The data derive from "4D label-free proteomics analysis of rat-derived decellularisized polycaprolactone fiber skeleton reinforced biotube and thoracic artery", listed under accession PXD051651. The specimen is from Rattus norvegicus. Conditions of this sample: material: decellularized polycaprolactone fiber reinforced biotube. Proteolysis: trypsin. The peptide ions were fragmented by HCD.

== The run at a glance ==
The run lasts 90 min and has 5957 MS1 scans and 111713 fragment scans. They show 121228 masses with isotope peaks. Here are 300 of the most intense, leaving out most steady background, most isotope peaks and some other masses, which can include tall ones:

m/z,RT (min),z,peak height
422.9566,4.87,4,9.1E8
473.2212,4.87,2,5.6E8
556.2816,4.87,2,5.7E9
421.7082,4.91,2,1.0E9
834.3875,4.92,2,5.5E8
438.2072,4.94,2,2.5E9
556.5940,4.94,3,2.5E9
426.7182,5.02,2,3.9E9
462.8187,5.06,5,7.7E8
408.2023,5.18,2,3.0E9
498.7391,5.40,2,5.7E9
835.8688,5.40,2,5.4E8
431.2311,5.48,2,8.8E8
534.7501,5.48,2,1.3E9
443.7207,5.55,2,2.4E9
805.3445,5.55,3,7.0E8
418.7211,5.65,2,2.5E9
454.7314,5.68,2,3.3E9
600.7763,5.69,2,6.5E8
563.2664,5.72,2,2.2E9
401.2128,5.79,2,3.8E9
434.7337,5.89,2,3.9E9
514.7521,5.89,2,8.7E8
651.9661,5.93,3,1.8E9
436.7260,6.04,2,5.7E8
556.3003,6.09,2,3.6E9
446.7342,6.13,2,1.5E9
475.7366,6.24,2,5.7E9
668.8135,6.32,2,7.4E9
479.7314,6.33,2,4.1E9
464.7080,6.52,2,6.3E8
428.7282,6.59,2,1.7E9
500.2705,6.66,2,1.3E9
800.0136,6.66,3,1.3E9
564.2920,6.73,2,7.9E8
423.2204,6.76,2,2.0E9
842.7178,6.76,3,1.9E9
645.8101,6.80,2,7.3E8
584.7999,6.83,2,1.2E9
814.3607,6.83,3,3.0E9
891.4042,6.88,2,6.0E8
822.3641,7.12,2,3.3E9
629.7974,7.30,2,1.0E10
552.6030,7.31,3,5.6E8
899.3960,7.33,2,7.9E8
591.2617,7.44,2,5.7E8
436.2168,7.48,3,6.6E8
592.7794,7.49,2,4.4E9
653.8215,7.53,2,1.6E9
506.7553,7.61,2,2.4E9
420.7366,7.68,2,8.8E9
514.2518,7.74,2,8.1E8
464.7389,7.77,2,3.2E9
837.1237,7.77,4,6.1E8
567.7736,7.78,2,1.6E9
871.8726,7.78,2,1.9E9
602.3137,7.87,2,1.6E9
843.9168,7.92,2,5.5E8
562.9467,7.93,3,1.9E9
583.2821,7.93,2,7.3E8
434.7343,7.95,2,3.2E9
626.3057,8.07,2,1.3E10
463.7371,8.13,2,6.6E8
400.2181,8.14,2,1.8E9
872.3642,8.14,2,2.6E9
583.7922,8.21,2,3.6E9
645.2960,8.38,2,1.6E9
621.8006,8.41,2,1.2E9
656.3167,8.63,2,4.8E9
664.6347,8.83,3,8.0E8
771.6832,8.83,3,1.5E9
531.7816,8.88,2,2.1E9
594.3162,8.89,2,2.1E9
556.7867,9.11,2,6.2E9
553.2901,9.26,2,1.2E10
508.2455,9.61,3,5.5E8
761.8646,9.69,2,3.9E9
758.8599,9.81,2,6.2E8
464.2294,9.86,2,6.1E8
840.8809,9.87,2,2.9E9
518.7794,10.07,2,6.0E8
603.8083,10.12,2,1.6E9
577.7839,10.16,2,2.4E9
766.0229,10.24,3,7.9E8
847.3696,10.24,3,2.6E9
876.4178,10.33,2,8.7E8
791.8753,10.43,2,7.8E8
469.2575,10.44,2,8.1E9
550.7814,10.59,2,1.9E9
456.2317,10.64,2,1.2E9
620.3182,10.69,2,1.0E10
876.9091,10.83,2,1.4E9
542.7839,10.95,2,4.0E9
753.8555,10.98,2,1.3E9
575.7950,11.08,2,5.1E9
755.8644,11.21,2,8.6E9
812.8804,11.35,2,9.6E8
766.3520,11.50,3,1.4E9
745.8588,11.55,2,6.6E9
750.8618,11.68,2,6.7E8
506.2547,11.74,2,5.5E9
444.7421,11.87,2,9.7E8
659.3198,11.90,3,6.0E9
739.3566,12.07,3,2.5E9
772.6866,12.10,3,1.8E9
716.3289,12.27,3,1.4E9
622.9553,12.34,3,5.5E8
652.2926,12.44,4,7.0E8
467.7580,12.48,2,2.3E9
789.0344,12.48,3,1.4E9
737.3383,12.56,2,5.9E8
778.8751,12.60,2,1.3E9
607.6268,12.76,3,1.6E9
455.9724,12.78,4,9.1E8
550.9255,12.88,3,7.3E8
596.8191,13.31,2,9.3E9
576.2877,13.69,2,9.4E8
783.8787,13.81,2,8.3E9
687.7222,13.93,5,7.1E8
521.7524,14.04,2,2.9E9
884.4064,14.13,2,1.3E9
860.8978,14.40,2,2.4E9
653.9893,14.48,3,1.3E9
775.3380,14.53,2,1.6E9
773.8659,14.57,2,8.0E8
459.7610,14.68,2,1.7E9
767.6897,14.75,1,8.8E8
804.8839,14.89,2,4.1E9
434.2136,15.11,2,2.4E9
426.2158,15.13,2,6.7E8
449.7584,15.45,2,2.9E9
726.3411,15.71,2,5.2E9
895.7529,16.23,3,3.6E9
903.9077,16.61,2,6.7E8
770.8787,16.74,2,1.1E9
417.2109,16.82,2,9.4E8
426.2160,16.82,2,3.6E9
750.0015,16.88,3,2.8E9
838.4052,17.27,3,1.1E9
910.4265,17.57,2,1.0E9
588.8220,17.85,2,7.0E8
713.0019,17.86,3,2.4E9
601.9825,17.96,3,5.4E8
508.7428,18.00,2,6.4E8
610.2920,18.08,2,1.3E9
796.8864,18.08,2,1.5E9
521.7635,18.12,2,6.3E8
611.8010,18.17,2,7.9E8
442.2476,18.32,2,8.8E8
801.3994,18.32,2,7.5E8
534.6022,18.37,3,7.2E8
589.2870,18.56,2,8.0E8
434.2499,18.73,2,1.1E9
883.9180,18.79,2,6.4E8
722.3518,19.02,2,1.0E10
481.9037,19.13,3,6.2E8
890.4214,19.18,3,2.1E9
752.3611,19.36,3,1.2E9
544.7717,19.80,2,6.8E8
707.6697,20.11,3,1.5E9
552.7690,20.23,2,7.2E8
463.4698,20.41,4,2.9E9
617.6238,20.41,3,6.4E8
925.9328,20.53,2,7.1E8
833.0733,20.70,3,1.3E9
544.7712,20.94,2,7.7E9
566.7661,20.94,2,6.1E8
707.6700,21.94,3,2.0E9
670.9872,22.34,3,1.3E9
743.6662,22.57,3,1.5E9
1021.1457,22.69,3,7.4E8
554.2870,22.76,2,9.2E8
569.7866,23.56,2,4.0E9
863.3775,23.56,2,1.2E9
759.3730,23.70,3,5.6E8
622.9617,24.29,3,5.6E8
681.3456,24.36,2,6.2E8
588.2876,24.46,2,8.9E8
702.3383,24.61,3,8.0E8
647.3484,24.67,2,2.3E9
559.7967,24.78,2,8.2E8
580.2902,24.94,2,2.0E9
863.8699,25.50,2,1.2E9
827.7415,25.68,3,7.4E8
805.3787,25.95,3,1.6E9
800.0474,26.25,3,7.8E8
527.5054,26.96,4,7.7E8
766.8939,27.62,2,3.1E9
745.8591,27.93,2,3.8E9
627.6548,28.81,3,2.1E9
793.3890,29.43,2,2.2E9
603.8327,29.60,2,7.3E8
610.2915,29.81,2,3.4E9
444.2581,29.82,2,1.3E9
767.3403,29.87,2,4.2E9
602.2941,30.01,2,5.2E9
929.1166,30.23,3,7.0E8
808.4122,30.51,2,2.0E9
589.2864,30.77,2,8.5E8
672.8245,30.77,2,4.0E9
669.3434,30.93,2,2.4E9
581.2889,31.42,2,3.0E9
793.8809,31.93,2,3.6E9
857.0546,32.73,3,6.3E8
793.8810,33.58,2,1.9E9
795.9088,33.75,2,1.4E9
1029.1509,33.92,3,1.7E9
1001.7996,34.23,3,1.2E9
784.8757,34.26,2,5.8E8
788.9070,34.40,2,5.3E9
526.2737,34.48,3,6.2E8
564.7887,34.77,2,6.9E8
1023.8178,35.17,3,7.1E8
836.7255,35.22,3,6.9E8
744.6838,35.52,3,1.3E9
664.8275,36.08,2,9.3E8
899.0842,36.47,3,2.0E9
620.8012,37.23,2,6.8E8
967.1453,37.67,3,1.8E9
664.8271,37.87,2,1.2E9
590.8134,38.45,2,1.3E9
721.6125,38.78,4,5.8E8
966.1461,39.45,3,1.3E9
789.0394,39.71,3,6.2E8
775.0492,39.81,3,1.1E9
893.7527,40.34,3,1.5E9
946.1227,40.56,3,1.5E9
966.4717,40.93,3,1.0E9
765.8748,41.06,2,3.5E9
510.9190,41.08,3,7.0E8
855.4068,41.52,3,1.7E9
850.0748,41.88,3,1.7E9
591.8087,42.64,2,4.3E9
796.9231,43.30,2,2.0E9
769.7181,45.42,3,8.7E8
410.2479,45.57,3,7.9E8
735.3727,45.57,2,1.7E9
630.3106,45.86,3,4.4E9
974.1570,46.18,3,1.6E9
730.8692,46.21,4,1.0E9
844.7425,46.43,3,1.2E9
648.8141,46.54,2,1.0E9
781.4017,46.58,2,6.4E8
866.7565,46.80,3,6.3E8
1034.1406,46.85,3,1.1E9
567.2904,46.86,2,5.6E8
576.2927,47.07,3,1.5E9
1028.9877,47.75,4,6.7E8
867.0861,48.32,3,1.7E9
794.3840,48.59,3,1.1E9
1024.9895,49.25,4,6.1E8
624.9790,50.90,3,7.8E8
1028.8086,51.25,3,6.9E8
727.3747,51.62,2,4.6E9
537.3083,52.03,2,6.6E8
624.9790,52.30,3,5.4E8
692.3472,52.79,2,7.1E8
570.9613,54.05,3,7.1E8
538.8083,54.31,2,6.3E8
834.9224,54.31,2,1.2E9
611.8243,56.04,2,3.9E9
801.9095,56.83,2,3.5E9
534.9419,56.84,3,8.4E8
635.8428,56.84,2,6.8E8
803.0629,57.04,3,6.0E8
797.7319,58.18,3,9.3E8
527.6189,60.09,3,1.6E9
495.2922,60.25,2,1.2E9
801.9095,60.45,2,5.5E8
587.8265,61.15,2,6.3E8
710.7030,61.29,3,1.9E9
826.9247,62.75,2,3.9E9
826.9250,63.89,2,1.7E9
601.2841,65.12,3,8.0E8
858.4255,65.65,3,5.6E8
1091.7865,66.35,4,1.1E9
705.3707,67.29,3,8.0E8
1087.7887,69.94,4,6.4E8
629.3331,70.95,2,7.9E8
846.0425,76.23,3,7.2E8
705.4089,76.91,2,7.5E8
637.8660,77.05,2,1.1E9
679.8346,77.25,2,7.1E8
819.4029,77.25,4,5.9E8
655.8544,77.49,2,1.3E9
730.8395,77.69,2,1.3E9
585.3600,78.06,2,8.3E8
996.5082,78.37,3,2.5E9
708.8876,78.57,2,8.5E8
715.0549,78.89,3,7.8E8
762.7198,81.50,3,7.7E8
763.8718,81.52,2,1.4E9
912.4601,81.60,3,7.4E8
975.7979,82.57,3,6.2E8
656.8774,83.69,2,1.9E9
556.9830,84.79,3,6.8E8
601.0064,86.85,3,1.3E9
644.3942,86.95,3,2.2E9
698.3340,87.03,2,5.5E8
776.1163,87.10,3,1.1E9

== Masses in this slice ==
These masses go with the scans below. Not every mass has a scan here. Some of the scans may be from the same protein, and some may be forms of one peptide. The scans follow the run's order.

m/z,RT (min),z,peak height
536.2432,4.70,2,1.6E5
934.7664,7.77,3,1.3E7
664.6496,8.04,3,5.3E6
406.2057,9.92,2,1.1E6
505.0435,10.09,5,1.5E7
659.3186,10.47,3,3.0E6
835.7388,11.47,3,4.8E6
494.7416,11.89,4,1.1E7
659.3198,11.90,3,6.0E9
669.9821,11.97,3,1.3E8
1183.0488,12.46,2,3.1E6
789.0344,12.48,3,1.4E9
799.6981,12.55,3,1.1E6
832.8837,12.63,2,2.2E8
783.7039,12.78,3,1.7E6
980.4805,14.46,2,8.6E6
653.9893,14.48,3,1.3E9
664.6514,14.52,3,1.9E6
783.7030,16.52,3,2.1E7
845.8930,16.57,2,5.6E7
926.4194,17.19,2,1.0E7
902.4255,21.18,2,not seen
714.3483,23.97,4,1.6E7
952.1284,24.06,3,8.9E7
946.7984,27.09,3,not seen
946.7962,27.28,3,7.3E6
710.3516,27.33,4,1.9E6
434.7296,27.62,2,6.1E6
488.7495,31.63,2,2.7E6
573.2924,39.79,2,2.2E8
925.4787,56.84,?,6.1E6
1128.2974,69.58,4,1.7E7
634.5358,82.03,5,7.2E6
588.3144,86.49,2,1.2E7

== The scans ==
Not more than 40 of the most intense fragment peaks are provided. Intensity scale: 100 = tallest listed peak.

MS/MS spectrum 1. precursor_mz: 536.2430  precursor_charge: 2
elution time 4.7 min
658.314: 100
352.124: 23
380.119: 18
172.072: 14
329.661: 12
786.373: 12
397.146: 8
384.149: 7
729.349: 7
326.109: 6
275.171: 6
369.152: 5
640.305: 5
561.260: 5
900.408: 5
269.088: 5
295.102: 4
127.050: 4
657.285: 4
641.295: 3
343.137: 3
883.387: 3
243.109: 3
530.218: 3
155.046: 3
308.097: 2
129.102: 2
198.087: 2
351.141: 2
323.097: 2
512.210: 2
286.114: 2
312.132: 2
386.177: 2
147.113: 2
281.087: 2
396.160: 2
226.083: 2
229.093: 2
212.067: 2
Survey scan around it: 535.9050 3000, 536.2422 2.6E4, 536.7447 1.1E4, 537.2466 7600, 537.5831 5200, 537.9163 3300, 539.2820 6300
Fragment matches:
y1 +K 147.113
y3 +GA 275.171
y6 +GND 561.260
y7 +P 658.314
y7++ 329.661
y8 +A 729.349
y9 +G 786.373
y10 +N 900.408
b2 +GN 172.072
b3 +N 286.114
b4 +G 343.137
y1-H2O 129.102
y7-H2O 640.305
y10-NH3 883.387
b2-NH3 155.046
b3-NH3 269.088
b4-NH3 326.109
b5-H2O 396.160
b5-NH3 397.146
internal NN 229.093
internal NGA 243.109
internal PGND 384.149
internal PGNDGA 512.210
Interpretation: GNNGAPGNDGAK
Confidence: very high, 99%
Protein: Collagen alpha-1(I) chain (Col1a1, P02454)

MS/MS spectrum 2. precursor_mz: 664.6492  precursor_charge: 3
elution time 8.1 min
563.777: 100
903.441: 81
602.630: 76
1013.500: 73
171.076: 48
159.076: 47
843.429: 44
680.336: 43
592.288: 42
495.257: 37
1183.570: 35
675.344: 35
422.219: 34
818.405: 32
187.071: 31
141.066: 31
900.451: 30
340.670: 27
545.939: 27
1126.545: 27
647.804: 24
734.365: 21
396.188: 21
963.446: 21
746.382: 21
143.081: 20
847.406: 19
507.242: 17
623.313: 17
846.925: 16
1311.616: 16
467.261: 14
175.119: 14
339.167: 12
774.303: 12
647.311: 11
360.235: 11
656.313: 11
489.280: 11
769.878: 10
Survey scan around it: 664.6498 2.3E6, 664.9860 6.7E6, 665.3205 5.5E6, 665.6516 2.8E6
Fragment matches:
y1 +R 175.119
y3 +GK 360.235
y4 +E 489.280
y6 +GE 675.344
y7 +A 746.382
y8 +P 843.429
y8++ 422.219
y9 +G 900.451
y10 +P(ox) 1013.500
y11 +P(ox) 1126.545
y11++ 563.777
y12 +G 1183.570
y12++ 592.288
y13 +Q 1311.616
y13++ 656.313
y15++ +GV 734.365
y16++ +A 769.878
y17++ +P 818.405
y18++ +G 846.925
y19++ +P(ox) 903.441
y19+++ 602.630
b2 +GE 187.071
y13-H2O++ 647.311
y13-NH3++ 647.804
a2 159.076
internal P(ox)G-CO 143.081
internal P(ox)G 171.076
internal P(ox)GPA 339.167
internal P(ox)GPAG 396.188
internal P(ox)GPAGV 495.257
Interpretation: GEP(ox)GPAGVQGP(ox)P(ox)GPAGEEGKR
Confidence: high, 90%
Protein: Collagen alpha-1(I) chain (Col1a1, P02454)

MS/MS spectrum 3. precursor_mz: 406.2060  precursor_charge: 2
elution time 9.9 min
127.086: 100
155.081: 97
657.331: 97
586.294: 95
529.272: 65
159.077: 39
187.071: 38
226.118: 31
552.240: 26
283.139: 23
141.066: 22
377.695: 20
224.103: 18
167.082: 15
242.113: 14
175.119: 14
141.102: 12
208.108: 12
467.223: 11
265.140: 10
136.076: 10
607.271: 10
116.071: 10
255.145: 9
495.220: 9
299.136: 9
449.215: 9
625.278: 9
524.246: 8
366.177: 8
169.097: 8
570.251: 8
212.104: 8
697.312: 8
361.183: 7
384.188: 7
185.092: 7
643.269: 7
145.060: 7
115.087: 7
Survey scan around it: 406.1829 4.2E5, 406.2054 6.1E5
Fragment matches:
y1 +R 175.119
y3 +GE 361.183
y5 +PA 529.272
y5++ 265.140
y6 +G 586.294
y7 +A 657.331
y8++ +P 377.695
b2 +GP 155.081
b3 +A 226.118
b4 +G 283.139
b3-H2O 208.108
a2 127.086
a4 255.145
internal PA-CO 141.102
internal GE-CO 159.077
internal PA 169.097
internal GE 187.071
Interpretation: GPAGPAGER
Confidence: very high, 99%
Protein: Collagen alpha-1(I) chain (Col1a1, P02454)

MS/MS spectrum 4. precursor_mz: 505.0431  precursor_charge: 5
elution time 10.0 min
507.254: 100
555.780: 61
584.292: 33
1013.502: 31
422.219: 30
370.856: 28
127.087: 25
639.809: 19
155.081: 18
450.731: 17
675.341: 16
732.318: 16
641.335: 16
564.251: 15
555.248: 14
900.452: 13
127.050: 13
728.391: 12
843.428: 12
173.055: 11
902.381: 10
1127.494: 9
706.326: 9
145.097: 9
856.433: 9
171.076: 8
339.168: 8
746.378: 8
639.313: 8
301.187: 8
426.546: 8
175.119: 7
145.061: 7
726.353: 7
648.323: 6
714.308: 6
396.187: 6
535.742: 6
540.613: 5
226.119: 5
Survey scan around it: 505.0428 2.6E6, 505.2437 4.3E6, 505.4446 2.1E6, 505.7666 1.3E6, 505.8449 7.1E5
Fragment matches: none
Interpretation: unassigned

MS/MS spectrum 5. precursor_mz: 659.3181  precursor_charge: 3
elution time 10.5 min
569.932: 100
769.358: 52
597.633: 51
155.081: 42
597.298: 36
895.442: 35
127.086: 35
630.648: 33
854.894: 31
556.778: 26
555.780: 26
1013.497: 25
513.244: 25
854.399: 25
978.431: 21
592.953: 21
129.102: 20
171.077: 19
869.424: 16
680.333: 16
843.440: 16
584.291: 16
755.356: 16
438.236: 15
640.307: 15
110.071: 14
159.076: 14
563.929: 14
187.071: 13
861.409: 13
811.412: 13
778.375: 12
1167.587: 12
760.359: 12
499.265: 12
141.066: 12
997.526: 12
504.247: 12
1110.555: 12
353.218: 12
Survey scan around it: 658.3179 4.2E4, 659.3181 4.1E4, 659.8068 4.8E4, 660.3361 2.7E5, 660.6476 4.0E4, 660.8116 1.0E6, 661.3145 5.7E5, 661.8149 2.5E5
Fragment matches:
y8 843.440
y10 +P(ox)G 1013.497
y11 +P 1110.555
y11++ 555.780
y12 +G 1167.587
y12++ 584.291
y19++ 895.442
y19+++ 597.298
b2 +GE 187.071
a2 159.076
y19+++ iso1 597.633
Interpretation: GEP(ox)GPAGVQGPP(ox)GPAGEEGKR
Confidence: very low, 35%
Protein: Collagen alpha-1(I) chain (Col1a1, P02454), if the peptide is right

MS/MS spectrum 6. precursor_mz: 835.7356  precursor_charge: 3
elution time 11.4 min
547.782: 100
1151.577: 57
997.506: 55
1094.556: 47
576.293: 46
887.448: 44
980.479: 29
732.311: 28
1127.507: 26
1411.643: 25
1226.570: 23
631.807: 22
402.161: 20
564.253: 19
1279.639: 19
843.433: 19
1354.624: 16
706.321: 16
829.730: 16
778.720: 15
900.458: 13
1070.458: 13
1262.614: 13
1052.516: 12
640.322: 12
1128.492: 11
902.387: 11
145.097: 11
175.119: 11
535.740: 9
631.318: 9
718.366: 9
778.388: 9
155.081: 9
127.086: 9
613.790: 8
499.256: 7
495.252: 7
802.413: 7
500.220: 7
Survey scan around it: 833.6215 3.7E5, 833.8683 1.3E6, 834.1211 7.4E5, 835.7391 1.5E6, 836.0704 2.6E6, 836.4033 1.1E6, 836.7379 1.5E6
Fragment matches: none
Interpretation: no reliable match

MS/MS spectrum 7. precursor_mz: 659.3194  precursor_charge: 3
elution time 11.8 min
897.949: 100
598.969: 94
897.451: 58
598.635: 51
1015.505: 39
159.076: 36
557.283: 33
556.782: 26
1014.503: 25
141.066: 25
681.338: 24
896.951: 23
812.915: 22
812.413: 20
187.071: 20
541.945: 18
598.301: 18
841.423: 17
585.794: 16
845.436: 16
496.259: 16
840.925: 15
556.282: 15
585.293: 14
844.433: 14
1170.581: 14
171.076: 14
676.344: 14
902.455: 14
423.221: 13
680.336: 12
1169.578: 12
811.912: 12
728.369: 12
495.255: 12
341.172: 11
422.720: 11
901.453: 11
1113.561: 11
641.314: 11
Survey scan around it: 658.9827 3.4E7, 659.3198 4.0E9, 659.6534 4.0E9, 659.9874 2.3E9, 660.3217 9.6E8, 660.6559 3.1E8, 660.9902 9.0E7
Fragment matches: none
Interpretation: no confident match

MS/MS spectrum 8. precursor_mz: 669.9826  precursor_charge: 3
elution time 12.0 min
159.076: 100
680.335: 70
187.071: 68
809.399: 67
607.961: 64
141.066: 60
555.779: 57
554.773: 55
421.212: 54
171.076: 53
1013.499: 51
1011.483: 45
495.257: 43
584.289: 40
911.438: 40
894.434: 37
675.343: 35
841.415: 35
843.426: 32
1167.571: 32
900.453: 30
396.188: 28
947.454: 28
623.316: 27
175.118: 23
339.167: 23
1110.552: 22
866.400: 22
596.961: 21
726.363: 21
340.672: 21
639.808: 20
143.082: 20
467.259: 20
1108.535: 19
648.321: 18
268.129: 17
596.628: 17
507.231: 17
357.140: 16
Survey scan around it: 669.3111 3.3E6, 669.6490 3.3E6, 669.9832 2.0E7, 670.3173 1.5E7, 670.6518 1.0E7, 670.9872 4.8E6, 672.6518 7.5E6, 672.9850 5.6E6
Fragment matches: none
Interpretation: no confident match

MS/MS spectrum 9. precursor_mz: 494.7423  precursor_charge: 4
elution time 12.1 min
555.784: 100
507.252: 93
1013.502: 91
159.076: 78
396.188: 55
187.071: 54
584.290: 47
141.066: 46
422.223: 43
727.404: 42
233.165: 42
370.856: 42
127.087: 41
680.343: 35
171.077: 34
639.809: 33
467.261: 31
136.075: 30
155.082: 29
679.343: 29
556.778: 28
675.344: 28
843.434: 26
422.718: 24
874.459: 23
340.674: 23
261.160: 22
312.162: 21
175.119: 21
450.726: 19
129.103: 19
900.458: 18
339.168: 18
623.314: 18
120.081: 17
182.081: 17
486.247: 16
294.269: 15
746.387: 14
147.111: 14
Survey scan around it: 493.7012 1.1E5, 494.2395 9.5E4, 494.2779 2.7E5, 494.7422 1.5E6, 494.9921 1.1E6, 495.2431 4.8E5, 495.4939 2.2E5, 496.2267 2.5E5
Fragment matches:
y1 +R 175.119
y6 675.344
y7 +A 746.387
y8 +P 843.434
y8++ 422.223
y9 +G 900.458
y9++ 450.726
y10 +P(ox) 1013.502
y10++ 507.252
y11++ +P 555.784
y11+++ 370.856
y12++ +G 584.290
b2 +GE 187.071
y13-NH3++ 639.809
a2 159.076
internal GP-CO 127.087
internal GP 155.082
internal P(ox)G 171.077
internal P(ox)GPA 339.168
internal QGPP(ox) 396.188
Interpretation: GEP(ox)GPAGVQGPP(ox)GPAGEEGKR
Confidence: very low, 35%
Protein: Collagen alpha-1(I) chain (Col1a1, P02454), if the peptide is right

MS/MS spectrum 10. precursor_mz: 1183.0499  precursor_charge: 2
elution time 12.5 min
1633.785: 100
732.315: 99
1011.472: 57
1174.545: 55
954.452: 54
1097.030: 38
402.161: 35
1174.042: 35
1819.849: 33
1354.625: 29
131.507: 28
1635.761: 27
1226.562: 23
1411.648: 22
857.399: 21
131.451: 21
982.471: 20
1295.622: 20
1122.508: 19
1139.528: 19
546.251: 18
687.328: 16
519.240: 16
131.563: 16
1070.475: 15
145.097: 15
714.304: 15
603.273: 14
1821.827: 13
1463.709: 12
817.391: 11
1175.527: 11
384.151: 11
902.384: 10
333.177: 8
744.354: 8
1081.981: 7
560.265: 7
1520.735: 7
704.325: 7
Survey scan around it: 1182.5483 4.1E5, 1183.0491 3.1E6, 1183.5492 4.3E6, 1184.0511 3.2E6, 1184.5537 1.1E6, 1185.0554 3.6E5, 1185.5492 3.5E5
Fragment matches: none
Interpretation: none found

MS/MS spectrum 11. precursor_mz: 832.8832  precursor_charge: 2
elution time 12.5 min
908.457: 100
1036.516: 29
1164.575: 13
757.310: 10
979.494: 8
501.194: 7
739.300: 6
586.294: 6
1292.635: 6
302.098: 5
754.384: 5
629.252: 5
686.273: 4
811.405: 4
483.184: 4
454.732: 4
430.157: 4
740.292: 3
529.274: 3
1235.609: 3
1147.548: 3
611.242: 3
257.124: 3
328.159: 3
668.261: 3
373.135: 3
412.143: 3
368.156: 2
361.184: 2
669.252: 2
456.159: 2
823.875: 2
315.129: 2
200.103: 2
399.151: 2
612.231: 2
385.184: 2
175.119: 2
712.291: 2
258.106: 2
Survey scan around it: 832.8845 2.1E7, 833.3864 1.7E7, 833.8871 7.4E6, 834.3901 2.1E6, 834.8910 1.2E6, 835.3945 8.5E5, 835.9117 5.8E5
Relative to scan 3, the neutral mass is about 853.35 Da heavier. Shared peaks include that scan's y1, y3, y5 and y6.
Fragment matches:
y1 +R 175.119
y3 +GE 361.184
y5 +PA 529.274
y6 +G 586.294
y8 +PA 754.384
y9 +G 811.405
y10 +P 908.457
y10++ 454.732
y11 +A 979.494
y12 +G 1036.516
y13 +Q 1164.575
y14 +A 1235.609
y15 +G 1292.635
b3 +DGE 302.098
b4 +A 373.135
b5 +G 430.157
b6 +A 501.194
b7 +Q 629.252
b8 +G 686.273
b9 +A 757.310
y13-NH3 1147.548
b5-H2O 412.143
b6-H2O 483.184
b7-H2O 611.242
b7-NH3 612.231
b8-H2O 668.261
b8-NH3 669.252
b9-H2O 739.300
parent-H2O++ 823.875
internal AQ 200.103
internal GAQ 257.124
internal GEA 258.106
internal GEAG 315.129
internal AGAQ 328.159
Interpretation: DGEAGAQGAPGPAGPAGER
Confidence: very high, 99%
Protein: Collagen alpha-1(I) chain (Col1a1, P02454)

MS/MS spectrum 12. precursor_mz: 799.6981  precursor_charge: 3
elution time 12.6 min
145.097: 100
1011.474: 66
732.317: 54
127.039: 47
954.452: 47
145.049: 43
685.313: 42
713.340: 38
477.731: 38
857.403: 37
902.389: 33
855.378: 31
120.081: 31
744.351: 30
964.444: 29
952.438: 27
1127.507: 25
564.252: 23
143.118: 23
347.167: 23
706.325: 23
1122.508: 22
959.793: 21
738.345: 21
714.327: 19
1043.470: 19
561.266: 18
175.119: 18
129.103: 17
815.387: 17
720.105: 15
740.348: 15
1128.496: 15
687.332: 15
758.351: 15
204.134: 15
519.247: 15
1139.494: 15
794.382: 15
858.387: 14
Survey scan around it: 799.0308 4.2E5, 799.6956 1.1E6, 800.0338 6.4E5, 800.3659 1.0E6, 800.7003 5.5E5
Fragment matches: none
Interpretation: no reliable match

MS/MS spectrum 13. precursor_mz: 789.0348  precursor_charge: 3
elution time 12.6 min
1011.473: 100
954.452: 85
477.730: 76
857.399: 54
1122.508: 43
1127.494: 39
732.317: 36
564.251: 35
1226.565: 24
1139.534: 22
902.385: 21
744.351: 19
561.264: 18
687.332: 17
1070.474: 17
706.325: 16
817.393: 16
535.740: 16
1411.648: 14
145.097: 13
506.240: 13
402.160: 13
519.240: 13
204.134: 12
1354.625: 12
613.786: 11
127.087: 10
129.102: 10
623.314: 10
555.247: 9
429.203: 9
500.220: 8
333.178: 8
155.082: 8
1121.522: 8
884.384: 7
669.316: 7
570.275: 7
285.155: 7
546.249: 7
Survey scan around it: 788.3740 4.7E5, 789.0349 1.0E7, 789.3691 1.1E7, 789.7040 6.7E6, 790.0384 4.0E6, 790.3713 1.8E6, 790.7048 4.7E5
Fragment matches: none
Interpretation: none found

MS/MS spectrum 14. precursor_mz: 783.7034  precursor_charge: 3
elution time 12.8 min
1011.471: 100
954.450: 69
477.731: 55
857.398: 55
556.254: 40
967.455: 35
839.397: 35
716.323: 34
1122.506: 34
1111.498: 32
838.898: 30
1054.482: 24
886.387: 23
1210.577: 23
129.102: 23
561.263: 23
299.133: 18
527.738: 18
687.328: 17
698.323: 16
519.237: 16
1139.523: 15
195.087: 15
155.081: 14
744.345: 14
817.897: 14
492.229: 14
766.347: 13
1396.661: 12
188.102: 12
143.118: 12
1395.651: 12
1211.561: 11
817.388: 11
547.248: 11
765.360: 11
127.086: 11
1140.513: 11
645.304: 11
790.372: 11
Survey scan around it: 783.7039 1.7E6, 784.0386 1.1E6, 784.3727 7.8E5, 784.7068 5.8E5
Fragment matches:
y5 519.237
y7 +PA 687.328
y8 +G 744.345
y9 +P(ox) 857.398
y10 +P 954.450
y10++ 477.731
y11 +G 1011.471
y12 +Q 1139.523
y18++ 817.388
b8 716.323
b10 +P(ox)G 886.387
b11++ +P 492.229
b12 +A 1054.482
b12++ 527.738
b13 +G 1111.498
b13++ 556.254
b14 +V 1210.577
b16 +QG 1395.651
b16++ 698.323
y1-H2O 129.102
y9-H2O 839.397
y12-NH3 1122.506
y12-H2O++ 561.263
b13-H2O++ 547.248
internal GP-CO 127.086
internal GP 155.081
y18++ iso1 817.897
b16 iso1 1396.661
Interpretation: GDTGAKGEP(ox)GPAGVQGPP(ox)GPAGEEGK
Confidence: low, 40%
Protein: Collagen alpha-1(I) chain (Col1a1, P02454), if the peptide is right

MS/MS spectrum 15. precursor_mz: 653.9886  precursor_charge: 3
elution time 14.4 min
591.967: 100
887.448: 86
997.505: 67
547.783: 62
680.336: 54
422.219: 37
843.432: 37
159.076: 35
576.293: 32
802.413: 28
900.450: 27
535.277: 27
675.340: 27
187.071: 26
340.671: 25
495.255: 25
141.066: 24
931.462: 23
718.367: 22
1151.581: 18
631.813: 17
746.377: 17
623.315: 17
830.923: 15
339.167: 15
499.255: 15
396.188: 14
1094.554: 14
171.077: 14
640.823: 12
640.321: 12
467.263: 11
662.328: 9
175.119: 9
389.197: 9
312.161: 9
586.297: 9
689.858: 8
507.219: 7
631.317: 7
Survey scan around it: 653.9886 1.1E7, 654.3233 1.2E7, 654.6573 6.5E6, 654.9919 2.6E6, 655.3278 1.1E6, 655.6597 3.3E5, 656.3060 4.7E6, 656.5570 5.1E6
Against scan 2, the neutral mass is about 31.98 Da lighter. Shared peaks include scan 2's b2, y1, y6, y7, y8, y8++ and y9. Moved by the same mass, divided by the ion's charge: scan 2's y11 to 1094.554, y11++ to 547.783, y12 to 1151.581, y12++ to 576.293, y13++ to 640.321.
Fragment matches:
y1 +R 175.119
y6 675.340
y7 +A 746.377
y8 +P 843.432
y8++ 422.219
y9 +G 900.450
y10 +P 997.505
y10++ 499.255
y11 +P 1094.554
y11++ 547.783
y12 +G 1151.581
y12++ 576.293
y13++ +Q 640.321
y14++ +V 689.858
y15++ +G 718.367
y17++ +PA 802.413
y18++ +G 830.923
y19++ +P(ox) 887.448
y19+++ 591.967
b2 +GE 187.071
y13-H2O++ 631.317
y13-NH3++ 631.813
b6-H2O 507.219
a2 159.076
internal P(ox)G 171.077
internal P(ox)GPA 339.167
internal P(ox)GPAG 396.188
internal P(ox)GPAGV 495.255
y13++ iso1 640.823
Interpretation: GEP(ox)GPAGVQGPPGPAGEEGKR
Confidence: high, 90%
Protein: Collagen alpha-1(I) chain (Col1a1, P02454)

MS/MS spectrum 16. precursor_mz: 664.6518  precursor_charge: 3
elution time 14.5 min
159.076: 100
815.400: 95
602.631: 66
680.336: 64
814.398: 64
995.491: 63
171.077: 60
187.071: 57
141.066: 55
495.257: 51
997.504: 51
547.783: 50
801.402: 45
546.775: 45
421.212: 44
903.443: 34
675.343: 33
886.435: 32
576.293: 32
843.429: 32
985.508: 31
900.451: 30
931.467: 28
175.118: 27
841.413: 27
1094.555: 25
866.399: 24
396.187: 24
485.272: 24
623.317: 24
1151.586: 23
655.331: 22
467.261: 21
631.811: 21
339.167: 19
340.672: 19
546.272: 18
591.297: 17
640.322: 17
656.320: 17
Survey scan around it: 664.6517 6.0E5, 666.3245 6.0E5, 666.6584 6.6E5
Fragment matches:
y1 +R 175.118
y6 675.343
y8 +PA 843.429
y9 +G 900.451
y13++ 656.320
y19++ 903.443
y19+++ 602.631
b2 +GE 187.071
b10 866.399
y10-H2O 995.491
a2 159.076
internal P(ox)GPA 339.167
internal P(ox)GPAG 396.187
internal P(ox)GPAGV 495.257
Interpretation: GEP(ox)GPAGVQGP(ox)P(ox)GPAGEEGKR
Confidence: very low, 35%
Protein: Collagen alpha-1(I) chain (Col1a1, P02454), if the peptide is right

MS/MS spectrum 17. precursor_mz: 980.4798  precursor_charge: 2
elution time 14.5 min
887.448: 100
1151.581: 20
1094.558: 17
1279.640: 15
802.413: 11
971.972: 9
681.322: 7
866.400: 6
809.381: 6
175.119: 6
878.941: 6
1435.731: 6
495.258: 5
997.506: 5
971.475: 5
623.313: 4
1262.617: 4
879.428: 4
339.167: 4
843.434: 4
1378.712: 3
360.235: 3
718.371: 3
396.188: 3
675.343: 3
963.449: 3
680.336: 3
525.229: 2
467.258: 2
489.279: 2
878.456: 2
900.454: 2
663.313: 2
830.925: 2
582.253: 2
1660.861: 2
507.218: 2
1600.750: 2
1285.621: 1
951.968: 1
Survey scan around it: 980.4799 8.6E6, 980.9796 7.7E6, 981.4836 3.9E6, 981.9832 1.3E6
The same neutral mass as scan 15, at another charge and at about the same time. Recurring here: scan 15's y9, y10, y11, y12, y15++, y17++, y18++ and y19++.
Fragment matches:
y1 +R 175.119
y3 +GK 360.235
y4 +E 489.279
y6 +GE 675.343
y8 +PA 843.434
y9 +G 900.454
y10 +P 997.506
y11 +P 1094.558
y12 +G 1151.581
y13 +Q 1279.640
y14 +V 1378.712
y15 +G 1435.731
y15++ 718.371
y17++ +PA 802.413
y18++ +G 830.925
y19++ +P(ox) 887.448
y20++ +E 951.968
b6 525.229
b7 +G 582.253
b8 +V 681.322
b9 +Q 809.381
b10 +G 866.400
b11 +P 963.449
b15 1285.621
y13-NH3 1262.617
y19-NH3++ 878.941
b6-H2O 507.218
b8-H2O 663.313
parent-H2O++ 971.475
parent-NH3++ 971.972
internal P(ox)GPA 339.167
internal P(ox)GPAG 396.188
internal P(ox)GPAGV 495.258
Interpretation: GEP(ox)GPAGVQGPPGPAGEEGKR
Confidence: high, 90%
Protein: Collagen alpha-1(I) chain (Col1a1, P02454)

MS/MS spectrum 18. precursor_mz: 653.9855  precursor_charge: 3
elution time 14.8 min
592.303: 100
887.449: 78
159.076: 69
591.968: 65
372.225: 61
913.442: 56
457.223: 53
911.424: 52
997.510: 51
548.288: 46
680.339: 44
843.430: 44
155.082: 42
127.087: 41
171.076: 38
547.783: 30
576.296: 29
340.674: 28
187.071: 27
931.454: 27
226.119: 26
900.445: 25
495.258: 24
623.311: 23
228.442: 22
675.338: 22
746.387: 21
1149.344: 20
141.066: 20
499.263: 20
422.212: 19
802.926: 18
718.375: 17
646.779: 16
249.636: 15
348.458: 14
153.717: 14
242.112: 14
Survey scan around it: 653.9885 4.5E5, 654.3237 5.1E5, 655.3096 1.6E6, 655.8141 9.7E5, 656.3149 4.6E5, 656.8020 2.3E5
Fragment matches:
y6 675.338
y7 +A 746.387
y8 +P 843.430
y8++ 422.212
y9 +G 900.445
y10 +P 997.510
y10++ 499.263
y11++ +P 547.783
y12++ +G 576.296
y15++ +GVQ 718.375
y19++ 887.449
y19+++ 591.968
b2 +GE 187.071
a2 159.076
internal GPA 226.119
internal P(ox)GPAGV 495.258
y19+++ iso1 592.303
Interpretation: GEP(ox)GPAGVQGPPGPAGEEGKR
Confidence: very low, 35%
Protein: Collagen alpha-1(I) chain (Col1a1, P02454), if the peptide is right

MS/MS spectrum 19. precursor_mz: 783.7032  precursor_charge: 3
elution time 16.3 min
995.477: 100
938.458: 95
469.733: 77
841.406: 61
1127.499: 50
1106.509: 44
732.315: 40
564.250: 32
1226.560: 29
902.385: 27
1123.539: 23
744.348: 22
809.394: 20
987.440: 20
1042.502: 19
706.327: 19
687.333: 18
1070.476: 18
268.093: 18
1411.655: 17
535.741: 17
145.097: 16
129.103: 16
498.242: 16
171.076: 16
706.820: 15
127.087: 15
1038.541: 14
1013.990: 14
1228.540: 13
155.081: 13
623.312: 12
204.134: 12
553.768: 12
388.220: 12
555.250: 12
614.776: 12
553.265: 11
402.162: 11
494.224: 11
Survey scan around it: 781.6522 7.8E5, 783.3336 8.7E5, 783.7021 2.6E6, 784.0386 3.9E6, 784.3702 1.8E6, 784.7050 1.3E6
Fragment matches: none
Interpretation: none found

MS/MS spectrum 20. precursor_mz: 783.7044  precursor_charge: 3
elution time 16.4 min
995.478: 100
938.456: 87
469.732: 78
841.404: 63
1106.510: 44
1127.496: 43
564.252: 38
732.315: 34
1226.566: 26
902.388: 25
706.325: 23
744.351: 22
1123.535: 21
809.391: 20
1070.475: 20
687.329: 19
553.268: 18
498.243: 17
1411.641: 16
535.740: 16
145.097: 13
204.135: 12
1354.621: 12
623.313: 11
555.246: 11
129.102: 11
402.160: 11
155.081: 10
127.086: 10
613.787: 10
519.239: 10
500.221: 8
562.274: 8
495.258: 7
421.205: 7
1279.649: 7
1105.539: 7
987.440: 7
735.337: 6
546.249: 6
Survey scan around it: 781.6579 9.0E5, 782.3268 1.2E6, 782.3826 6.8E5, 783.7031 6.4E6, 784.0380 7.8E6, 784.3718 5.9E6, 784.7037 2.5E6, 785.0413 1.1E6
Fragment matches: none
Interpretation: no peptide assigned

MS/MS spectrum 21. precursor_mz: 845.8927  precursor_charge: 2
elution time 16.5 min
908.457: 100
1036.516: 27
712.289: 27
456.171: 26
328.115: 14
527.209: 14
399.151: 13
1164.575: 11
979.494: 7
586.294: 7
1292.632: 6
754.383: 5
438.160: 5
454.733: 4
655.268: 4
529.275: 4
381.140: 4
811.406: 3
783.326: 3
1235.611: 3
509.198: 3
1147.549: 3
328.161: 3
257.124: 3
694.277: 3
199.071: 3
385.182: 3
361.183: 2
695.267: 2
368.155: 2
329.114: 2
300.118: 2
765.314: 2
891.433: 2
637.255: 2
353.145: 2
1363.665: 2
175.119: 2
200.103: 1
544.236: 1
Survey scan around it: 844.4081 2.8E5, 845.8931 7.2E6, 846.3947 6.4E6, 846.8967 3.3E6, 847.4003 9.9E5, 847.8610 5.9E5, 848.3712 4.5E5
Relative to scan 11, the neutral mass is about 26.02 Da heavier. Recurring here: scan 11's y9, y10, y10++, y11, y12, y13, y14 and y15. Shifted by that mass: scan 11's b3 to 328.115, b4 to 399.151, b5 to 456.171, b6 to 527.209, b7 to 655.268.
Fragment matches:
y1 +R 175.119
y3 +GE 361.183
y5 +PA 529.275
y6 +G 586.294
y8 +PA 754.383
y9 +G 811.406
y10 +P 908.457
y10++ 454.733
y11 +A 979.494
y12 +G 1036.516
y13 +Q 1164.575
y14 +A 1235.611
y15 +G 1292.632
y16 +A 1363.665
b2 +(+26)-DG 199.071
b3 +E 328.115
b4 +A 399.151
b5 +G 456.171
b6 +A 527.209
b7 +Q 655.268
b8 +G 712.289
b9 +A 783.326
y10-NH3 891.433
y13-NH3 1147.549
b4-H2O 381.140
b5-H2O 438.160
b6-H2O 509.198
b7-H2O 637.255
b8-H2O 694.277
b8-NH3 695.267
b9-H2O 765.314
a3 300.118
internal AQ 200.103
internal GAQ 257.124
internal AGAQ 328.161
Interpretation: (+26)-DGEAGAQGAPGPAGPAGER
Confidence: high, 85%
Protein: Collagen alpha-1(I) chain (Col1a1, P02454)

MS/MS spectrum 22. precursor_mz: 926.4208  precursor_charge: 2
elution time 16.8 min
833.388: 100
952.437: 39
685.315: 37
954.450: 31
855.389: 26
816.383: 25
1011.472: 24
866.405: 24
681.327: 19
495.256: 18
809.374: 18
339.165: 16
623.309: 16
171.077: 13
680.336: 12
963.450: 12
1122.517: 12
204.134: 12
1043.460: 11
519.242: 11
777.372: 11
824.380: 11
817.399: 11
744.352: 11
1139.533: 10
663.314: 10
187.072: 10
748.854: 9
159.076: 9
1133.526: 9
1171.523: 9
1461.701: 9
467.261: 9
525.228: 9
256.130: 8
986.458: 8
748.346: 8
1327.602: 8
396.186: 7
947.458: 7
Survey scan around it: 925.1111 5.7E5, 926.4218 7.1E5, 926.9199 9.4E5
Fragment matches:
y2 +GK 204.134
y5 +GEE 519.242
y10 986.458
y11 +G 1043.460
y12 +Q 1171.523
y14 +GV 1327.602
y16++ +PA 748.346
y18++ +P(ox)G 833.388
b2 +GE 187.072
b6 525.228
b8 +GV 681.327
b9 +Q 809.374
b10 +G 866.405
y7-H2O 685.315
y9-H2O 855.389
y18-H2O++ 824.380
b8-H2O 663.314
a2 159.076
internal P(ox)G 171.077
internal P(ox)GPA 339.165
internal P(ox)GPAG 396.186
internal P(ox)GPAGV 495.256
y16++ iso1 748.854
Interpretation: GEP(ox)GPAGVQGP(ox)P(ox)GP(ox)AGEEGK
Confidence: low, 40%
Protein: Collagen alpha-1(I) chain (Col1a1, P02454), if the peptide is right

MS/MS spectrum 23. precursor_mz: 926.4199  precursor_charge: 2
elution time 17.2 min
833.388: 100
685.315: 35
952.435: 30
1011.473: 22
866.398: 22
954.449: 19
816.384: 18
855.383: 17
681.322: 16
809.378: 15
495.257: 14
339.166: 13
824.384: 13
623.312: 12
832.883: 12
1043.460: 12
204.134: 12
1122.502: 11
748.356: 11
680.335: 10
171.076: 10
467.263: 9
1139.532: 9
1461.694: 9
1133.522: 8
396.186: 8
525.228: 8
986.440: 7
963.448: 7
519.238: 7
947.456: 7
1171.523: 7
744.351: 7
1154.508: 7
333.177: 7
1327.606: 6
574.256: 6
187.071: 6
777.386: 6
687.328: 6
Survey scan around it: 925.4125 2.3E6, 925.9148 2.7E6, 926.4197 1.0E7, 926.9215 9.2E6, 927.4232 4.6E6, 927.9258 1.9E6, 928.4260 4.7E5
Fragment matches:
y2 +GK 204.134
y3 +E 333.177
y5 +GE 519.238
y10 986.440
y11 +G 1043.460
y12 +Q 1171.523
y14 +GV 1327.606
y16++ +PA 748.356
y18++ +P(ox)G 833.388
b2 +GE 187.071
b6 525.228
b8 +GV 681.322
b9 +Q 809.378
b10 +G 866.398
y7-H2O 685.315
y9-H2O 855.383
y12-NH3 1154.508
y18-H2O++ 824.384
internal P(ox)G 171.076
internal P(ox)GPA 339.166
internal P(ox)GPAG 396.186
internal P(ox)GPAGV 495.257
Interpretation: GEP(ox)GPAGVQGP(ox)P(ox)GP(ox)AGEEGK
Confidence: low, 40%
Protein: Collagen alpha-1(I) chain (Col1a1, P02454), if the peptide is right

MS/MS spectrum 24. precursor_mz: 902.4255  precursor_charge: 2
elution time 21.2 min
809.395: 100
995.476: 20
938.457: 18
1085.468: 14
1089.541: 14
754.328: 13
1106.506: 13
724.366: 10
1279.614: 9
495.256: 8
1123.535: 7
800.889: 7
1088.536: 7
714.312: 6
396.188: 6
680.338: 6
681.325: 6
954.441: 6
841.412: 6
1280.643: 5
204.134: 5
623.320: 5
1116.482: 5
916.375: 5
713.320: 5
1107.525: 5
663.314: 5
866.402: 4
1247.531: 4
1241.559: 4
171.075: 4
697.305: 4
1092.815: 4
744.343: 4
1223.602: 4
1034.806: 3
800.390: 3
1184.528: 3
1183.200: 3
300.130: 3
Fragment matches:
y2 +GK 204.134
y8 744.343
y9 +P 841.412
y10 +P 938.457
y11 +G 995.476
y12 +Q 1123.535
y14 +GV 1279.614
y16++ +PA 724.366
b8 681.325
b9 +Q 809.395
b10 +G 866.402
y12-NH3 1106.506
y18-H2O++ 800.390
y18-NH3++ 800.889
b8-H2O 663.314
internal P(ox)G 171.075
internal P(ox)GPAG 396.188
internal P(ox)GPAGV 495.256
Interpretation: GEP(ox)GPAGVQGPPGPAGEEGK
Confidence: low, 40%
Protein: Collagen alpha-1(I) chain (Col1a1, P02454), if the peptide is right

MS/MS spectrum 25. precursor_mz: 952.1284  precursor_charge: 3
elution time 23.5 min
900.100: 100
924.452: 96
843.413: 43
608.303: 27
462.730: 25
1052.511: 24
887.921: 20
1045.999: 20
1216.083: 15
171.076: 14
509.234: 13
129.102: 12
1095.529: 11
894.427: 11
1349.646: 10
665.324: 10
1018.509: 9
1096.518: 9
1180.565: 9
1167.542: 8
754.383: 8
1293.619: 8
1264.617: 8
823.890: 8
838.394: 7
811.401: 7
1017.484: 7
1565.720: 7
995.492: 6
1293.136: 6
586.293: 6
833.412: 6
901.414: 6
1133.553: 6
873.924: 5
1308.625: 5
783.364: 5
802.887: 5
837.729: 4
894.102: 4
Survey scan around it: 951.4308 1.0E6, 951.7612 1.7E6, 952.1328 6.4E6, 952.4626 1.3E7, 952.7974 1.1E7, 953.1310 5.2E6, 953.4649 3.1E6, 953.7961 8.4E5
Compared with scan 11, this peptide measures about 1189.61 Da heavier. Recurring here: scan 11's y6, y8 and y9.
Fragment matches:
y6 586.293
y8 +PA 754.383
y9 +G 811.401
y10 +P(ox) 924.452
y10++ 462.730
y11 +A 995.492
y12 +G 1052.511
y13 +Q 1180.565
y15 +GA 1308.625
y18 +GEA 1565.720
y18++ 783.364
y23++ 1017.484
y24++ +G 1045.999
y25++ +V 1095.529
y28++ +P(ox)GA 1216.083
y29++ +P 1264.617
y31++ +P(ox)G 1349.646
y31+++ 900.100
b8 665.324
a2 129.102
internal P(ox)G 171.076
internal P(ox)GPP(ox)GA 509.234
Interpretation: GVP(ox)GPP(ox)GAVGPAGKDGEAGAQGAP(ox)GPAGPAGER
Confidence: moderate, 70%
Protein: Collagen alpha-1(I) chain (Col1a1, P02454), if the peptide is right

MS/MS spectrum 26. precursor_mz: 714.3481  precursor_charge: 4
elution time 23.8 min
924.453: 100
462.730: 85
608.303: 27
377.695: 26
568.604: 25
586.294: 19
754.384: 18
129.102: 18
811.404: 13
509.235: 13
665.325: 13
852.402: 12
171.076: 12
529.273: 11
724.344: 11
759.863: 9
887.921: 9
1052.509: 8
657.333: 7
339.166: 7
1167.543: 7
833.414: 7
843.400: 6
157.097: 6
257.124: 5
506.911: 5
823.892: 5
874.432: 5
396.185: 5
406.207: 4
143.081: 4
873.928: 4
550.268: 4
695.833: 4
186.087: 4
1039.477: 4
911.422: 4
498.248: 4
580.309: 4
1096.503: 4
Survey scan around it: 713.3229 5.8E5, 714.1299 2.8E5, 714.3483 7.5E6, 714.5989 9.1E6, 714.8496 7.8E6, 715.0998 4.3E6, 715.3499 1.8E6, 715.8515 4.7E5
Fragment matches:
y5 529.273
y6 +G 586.294
y7 +A 657.333
y8 +P 754.384
y8++ 377.695
y9 +G 811.404
y9++ 406.207
y10 +P(ox) 924.453
y10++ 462.730
y11++ +A 498.248
y12 +G 1052.509
b2 +GV 157.097
b8 665.325
a2 129.102
internal P(ox)G-CO 143.081
internal P(ox)G 171.076
internal QG 186.087
internal GAQ 257.124
internal PP(ox)GA 339.166
internal P(ox)GPAG 396.185
internal P(ox)GPP(ox)GA 509.235
Interpretation: GVP(ox)GPP(ox)GAVGPAGKDGEAGAQGAP(ox)GPAGPAGER
Confidence: very low, 35%
Protein: Collagen alpha-1(I) chain (Col1a1, P02454), if the peptide is right

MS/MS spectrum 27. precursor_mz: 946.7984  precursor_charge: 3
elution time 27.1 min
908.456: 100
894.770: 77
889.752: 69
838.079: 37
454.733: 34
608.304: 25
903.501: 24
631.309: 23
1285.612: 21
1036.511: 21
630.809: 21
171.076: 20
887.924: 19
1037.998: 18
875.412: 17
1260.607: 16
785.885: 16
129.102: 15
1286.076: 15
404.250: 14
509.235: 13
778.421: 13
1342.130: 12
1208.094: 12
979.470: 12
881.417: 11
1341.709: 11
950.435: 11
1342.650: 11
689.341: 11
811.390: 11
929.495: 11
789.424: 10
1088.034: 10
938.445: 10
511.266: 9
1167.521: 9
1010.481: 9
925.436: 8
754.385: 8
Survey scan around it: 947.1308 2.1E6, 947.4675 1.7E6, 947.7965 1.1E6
Fragment matches:
y8 754.385
y9 +G 811.390
y10 +P 908.456
y10++ 454.733
y12 +GA 1036.511
y21++ 925.436
y24++ +GPA 1037.998
y28++ 1208.094
y31+++ +P(ox)GP 894.770
y5-H2O 511.266
y20-H2O++ 887.924
a2 129.102
internal P(ox)GPP(ox)GA 509.235
Interpretation: GVP(ox)GPP(ox)GAVGPAGKDGEAGAQGAPGPAGPAGER
Confidence: very low, 35%
Protein: Collagen alpha-1(I) chain (Col1a1, P02454), if the peptide is right

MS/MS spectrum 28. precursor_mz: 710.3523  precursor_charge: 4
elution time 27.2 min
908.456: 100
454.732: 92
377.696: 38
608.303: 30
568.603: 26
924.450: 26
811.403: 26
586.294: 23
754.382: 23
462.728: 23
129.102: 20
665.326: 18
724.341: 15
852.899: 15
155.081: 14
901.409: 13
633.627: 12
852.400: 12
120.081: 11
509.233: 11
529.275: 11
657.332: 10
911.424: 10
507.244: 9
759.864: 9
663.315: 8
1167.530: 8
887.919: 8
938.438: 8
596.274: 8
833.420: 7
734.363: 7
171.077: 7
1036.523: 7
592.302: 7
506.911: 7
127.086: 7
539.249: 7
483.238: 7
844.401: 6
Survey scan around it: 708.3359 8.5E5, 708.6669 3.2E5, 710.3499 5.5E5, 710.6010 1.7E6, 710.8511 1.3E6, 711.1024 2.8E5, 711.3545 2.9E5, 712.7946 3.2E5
Fragment matches:
y5 529.275
y6 +G 586.294
y7 +A 657.332
y8 +P 754.382
y8++ 377.696
y9 +G 811.403
y10 +P 908.456
y10++ 454.732
y12 +GA 1036.523
b8 665.326
y20-H2O++ 887.919
a2 129.102
internal GP-CO 127.086
internal GP 155.081
internal P(ox)G 171.077
internal P(ox)GPP(ox)GA 509.233
Interpretation: GVP(ox)GPP(ox)GAVGPAGKDGEAGAQGAPGPAGPAGER
Confidence: very low, 35%
Protein: Collagen alpha-1(I) chain (Col1a1, P02454), if the peptide is right

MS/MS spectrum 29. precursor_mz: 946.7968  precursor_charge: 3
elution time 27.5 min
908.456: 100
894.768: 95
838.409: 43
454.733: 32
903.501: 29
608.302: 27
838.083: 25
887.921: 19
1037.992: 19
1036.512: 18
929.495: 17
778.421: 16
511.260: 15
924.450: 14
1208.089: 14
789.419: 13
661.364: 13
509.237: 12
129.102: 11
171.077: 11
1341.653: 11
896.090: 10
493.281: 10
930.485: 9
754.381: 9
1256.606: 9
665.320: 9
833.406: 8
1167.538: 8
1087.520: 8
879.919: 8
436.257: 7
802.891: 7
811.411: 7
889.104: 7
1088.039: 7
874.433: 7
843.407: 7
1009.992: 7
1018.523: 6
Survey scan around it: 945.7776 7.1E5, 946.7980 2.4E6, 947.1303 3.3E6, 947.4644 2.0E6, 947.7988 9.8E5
Fragment matches:
y8 754.381
y9 +G 811.411
y10 +P 908.456
y10++ 454.733
y12 +GA 1036.512
y24++ 1037.992
y25++ +V 1087.520
y28++ +P(ox)GA 1208.089
y29++ +P 1256.606
y31++ +P(ox)G 1341.653
y31+++ 894.768
b8 665.320
y5-H2O 511.260
y12-H2O 1018.523
y20-H2O++ 887.921
a2 129.102
internal P(ox)G 171.077
Interpretation: GVP(ox)GPP(ox)GAVGPAGKDGEAGAQGAPGPAGPAGER
Confidence: very low, 35%
Protein: Collagen alpha-1(I) chain (Col1a1, P02454), if the peptide is right

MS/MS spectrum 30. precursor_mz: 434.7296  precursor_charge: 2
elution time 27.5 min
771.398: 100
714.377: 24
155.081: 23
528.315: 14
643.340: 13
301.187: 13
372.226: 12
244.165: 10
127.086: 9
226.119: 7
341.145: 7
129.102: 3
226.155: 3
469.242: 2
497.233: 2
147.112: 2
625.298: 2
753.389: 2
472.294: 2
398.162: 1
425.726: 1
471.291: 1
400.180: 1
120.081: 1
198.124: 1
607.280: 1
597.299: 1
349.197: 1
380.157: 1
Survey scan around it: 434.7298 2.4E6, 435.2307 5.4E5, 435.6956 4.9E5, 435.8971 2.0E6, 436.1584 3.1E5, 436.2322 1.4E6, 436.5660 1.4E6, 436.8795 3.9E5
Fragment matches:
y1 +K 147.112
y2 +P 244.165
y3 +G 301.187
y4 +A 372.226
y5 +V 471.291
y6 +G 528.315
y7 +D 643.340
y8 +A 714.377
y9 +G 771.398
b2 +PG 155.081
b3 +A 226.119
b4 +D 341.145
b6 +GV 497.233
b8 +AG 625.298
y1-H2O 129.102
y2-H2O 226.155
y9-H2O 753.389
b5-H2O 380.157
b8-H2O 607.280
a2 127.086
a3 198.124
a6 469.242
a8 597.299
parent-H2O++ 425.726
Interpretation: PGADGVAGPK
Confidence: very high, 99%
Protein: Collagen alpha-1(I) chain (Col1a1, P02454)

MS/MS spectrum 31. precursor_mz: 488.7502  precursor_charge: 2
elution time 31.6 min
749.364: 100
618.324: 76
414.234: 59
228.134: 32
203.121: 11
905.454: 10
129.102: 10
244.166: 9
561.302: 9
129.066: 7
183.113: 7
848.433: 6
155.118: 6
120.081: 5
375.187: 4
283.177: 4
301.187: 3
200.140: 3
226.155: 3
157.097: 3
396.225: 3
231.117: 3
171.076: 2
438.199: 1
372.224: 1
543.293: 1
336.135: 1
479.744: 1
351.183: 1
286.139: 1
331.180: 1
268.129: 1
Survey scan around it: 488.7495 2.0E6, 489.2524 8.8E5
Fragment matches:
y2 +PK 244.166
y3 +G 301.187
y4 +P(ox) 414.234
y5 +F 561.302
y6 +G 618.324
y7 +M 749.364
y7++ 375.187
y8 +V 848.433
y9 +G 905.454
b2 +AG 129.066
b3 +V 228.134
y1-H2O 129.102
y2-H2O 226.155
y3-H2O 283.177
y4-H2O 396.225
a3 200.140
parent-H2O++ 479.744
internal GV 157.097
internal P(ox)G 171.076
internal VM-CO 203.121
internal VM 231.117
internal P(ox)GP 268.129
internal MGF 336.135
imm(F) 120.081
Interpretation: AGVMGFP(ox)GPK
Confidence: very high, 99%
Protein: Collagen alpha-1(I) chain (Col1a1, P02454)

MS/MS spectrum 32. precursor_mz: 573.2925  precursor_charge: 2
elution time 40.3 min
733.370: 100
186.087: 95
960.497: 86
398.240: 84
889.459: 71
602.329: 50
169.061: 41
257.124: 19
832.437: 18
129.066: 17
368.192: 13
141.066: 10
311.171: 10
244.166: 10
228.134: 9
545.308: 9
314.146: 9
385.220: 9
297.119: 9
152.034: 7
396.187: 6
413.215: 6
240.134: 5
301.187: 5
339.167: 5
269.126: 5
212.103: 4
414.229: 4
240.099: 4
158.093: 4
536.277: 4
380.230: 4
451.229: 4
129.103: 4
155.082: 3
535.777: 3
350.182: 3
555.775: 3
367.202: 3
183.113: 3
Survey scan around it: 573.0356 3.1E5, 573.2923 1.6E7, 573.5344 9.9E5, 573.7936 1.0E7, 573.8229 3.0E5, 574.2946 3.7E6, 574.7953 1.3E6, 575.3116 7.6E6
Fragment matches:
y2 +PK 244.166
y3 +G 301.187
y4 +P 398.240
y5 +F 545.308
y6 +G 602.329
y7 +M 733.370
y8 +V 832.437
y9 +G 889.459
y10 +A 960.497
b2 +GQ 186.087
b3 +A 257.124
b4 +G 314.146
b5 +V 413.215
y1-H2O 129.103
y4-H2O 380.230
b2-NH3 169.061
b3-NH3 240.099
b4-NH3 297.119
b5-NH3 396.187
a2 158.093
a5 385.220
internal AG 129.066
internal PG 155.082
internal AGV 228.134
Interpretation: GQAGVMGFPGPK
Confidence: very high, 99%
Protein: Collagen alpha-1(I) chain (Col1a1, P02454)

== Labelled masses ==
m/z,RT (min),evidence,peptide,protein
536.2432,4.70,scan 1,GNNGAPGNDGAK,Col1a1
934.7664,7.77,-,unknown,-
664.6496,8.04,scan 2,GEP(ox)GPAGVQGP(ox)P(ox)GPAGEEGKR,Col1a1
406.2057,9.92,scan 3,GPAGPAGER,Col1a1
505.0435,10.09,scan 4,unknown,-
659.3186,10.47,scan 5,GEP(ox)GPAGVQGPP(ox)GPAGEEGKR (only a guess),"Col1a1, if the peptide is right"
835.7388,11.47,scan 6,unknown,-
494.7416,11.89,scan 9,GEP(ox)GPAGVQGPP(ox)GPAGEEGKR (only a guess),"Col1a1, if the peptide is right"
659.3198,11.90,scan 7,unknown,-
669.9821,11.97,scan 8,unknown,-
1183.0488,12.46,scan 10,unknown,-
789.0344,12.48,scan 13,unknown,-
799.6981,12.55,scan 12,unknown,-
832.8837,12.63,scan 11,DGEAGAQGAPGPAGPAGER,Col1a1
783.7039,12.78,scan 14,GDTGAKGEP(ox)GPAGVQGPP(ox)GPAGEEGK (only a guess),"Col1a1, if the peptide is right"
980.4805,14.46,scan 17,GEP(ox)GPAGVQGPPGPAGEEGKR,Col1a1
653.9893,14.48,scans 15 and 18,GEP(ox)GPAGVQGPPGPAGEEGKR,Col1a1
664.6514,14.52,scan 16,GEP(ox)GPAGVQGP(ox)P(ox)GPAGEEGKR (only a guess),"Col1a1, if the peptide is right"
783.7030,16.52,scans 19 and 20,unknown,-
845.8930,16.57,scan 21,(+26)-DGEAGAQGAPGPAGPAGER,Col1a1
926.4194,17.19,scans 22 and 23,GEP(ox)GPAGVQGP(ox)P(ox)GP(ox)AGEEGK (only a guess),"Col1a1, if the peptide is right"
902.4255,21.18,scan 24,GEP(ox)GPAGVQGPPGPAGEEGK (only a guess),"Col1a1, if the peptide is right"
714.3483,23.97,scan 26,GVP(ox)GPP(ox)GAVGPAGKDGEAGAQGAP(ox)GPAGPAGER (only a guess),"Col1a1, if the peptide is right"
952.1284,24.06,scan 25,GVP(ox)GPP(ox)GAVGPAGKDGEAGAQGAP(ox)GPAGPAGER (uncertain),"Col1a1, if the peptide is right"
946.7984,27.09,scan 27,GVP(ox)GPP(ox)GAVGPAGKDGEAGAQGAPGPAGPAGER (only a guess),"Col1a1, if the peptide is right"
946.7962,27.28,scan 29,GVP(ox)GPP(ox)GAVGPAGKDGEAGAQGAPGPAGPAGER (only a guess),"Col1a1, if the peptide is right"
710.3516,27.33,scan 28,GVP(ox)GPP(ox)GAVGPAGKDGEAGAQGAPGPAGPAGER (only a guess),"Col1a1, if the peptide is right"
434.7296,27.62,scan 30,PGADGVAGPK,Col1a1
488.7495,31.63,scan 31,AGVMGFP(ox)GPK,Col1a1
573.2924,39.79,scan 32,GQAGVMGFPGPK,Col1a1
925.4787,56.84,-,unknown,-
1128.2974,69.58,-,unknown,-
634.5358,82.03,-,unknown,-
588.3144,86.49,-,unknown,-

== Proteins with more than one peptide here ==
- Scans 1, 2, 3, 11, 15, 17, 21, 30, 31 and 32: 7 peptides of Collagen alpha-1(I) chain (Col1a1, P02454). These scans cover residues 438-458, 485-494, 564-575, 602-620 and 687-698 of its 1453 residues. Scans 5, 9, 14, 16, 18, 22, 23, 24, 25, 26, 27, 28 and 29 may belong here too.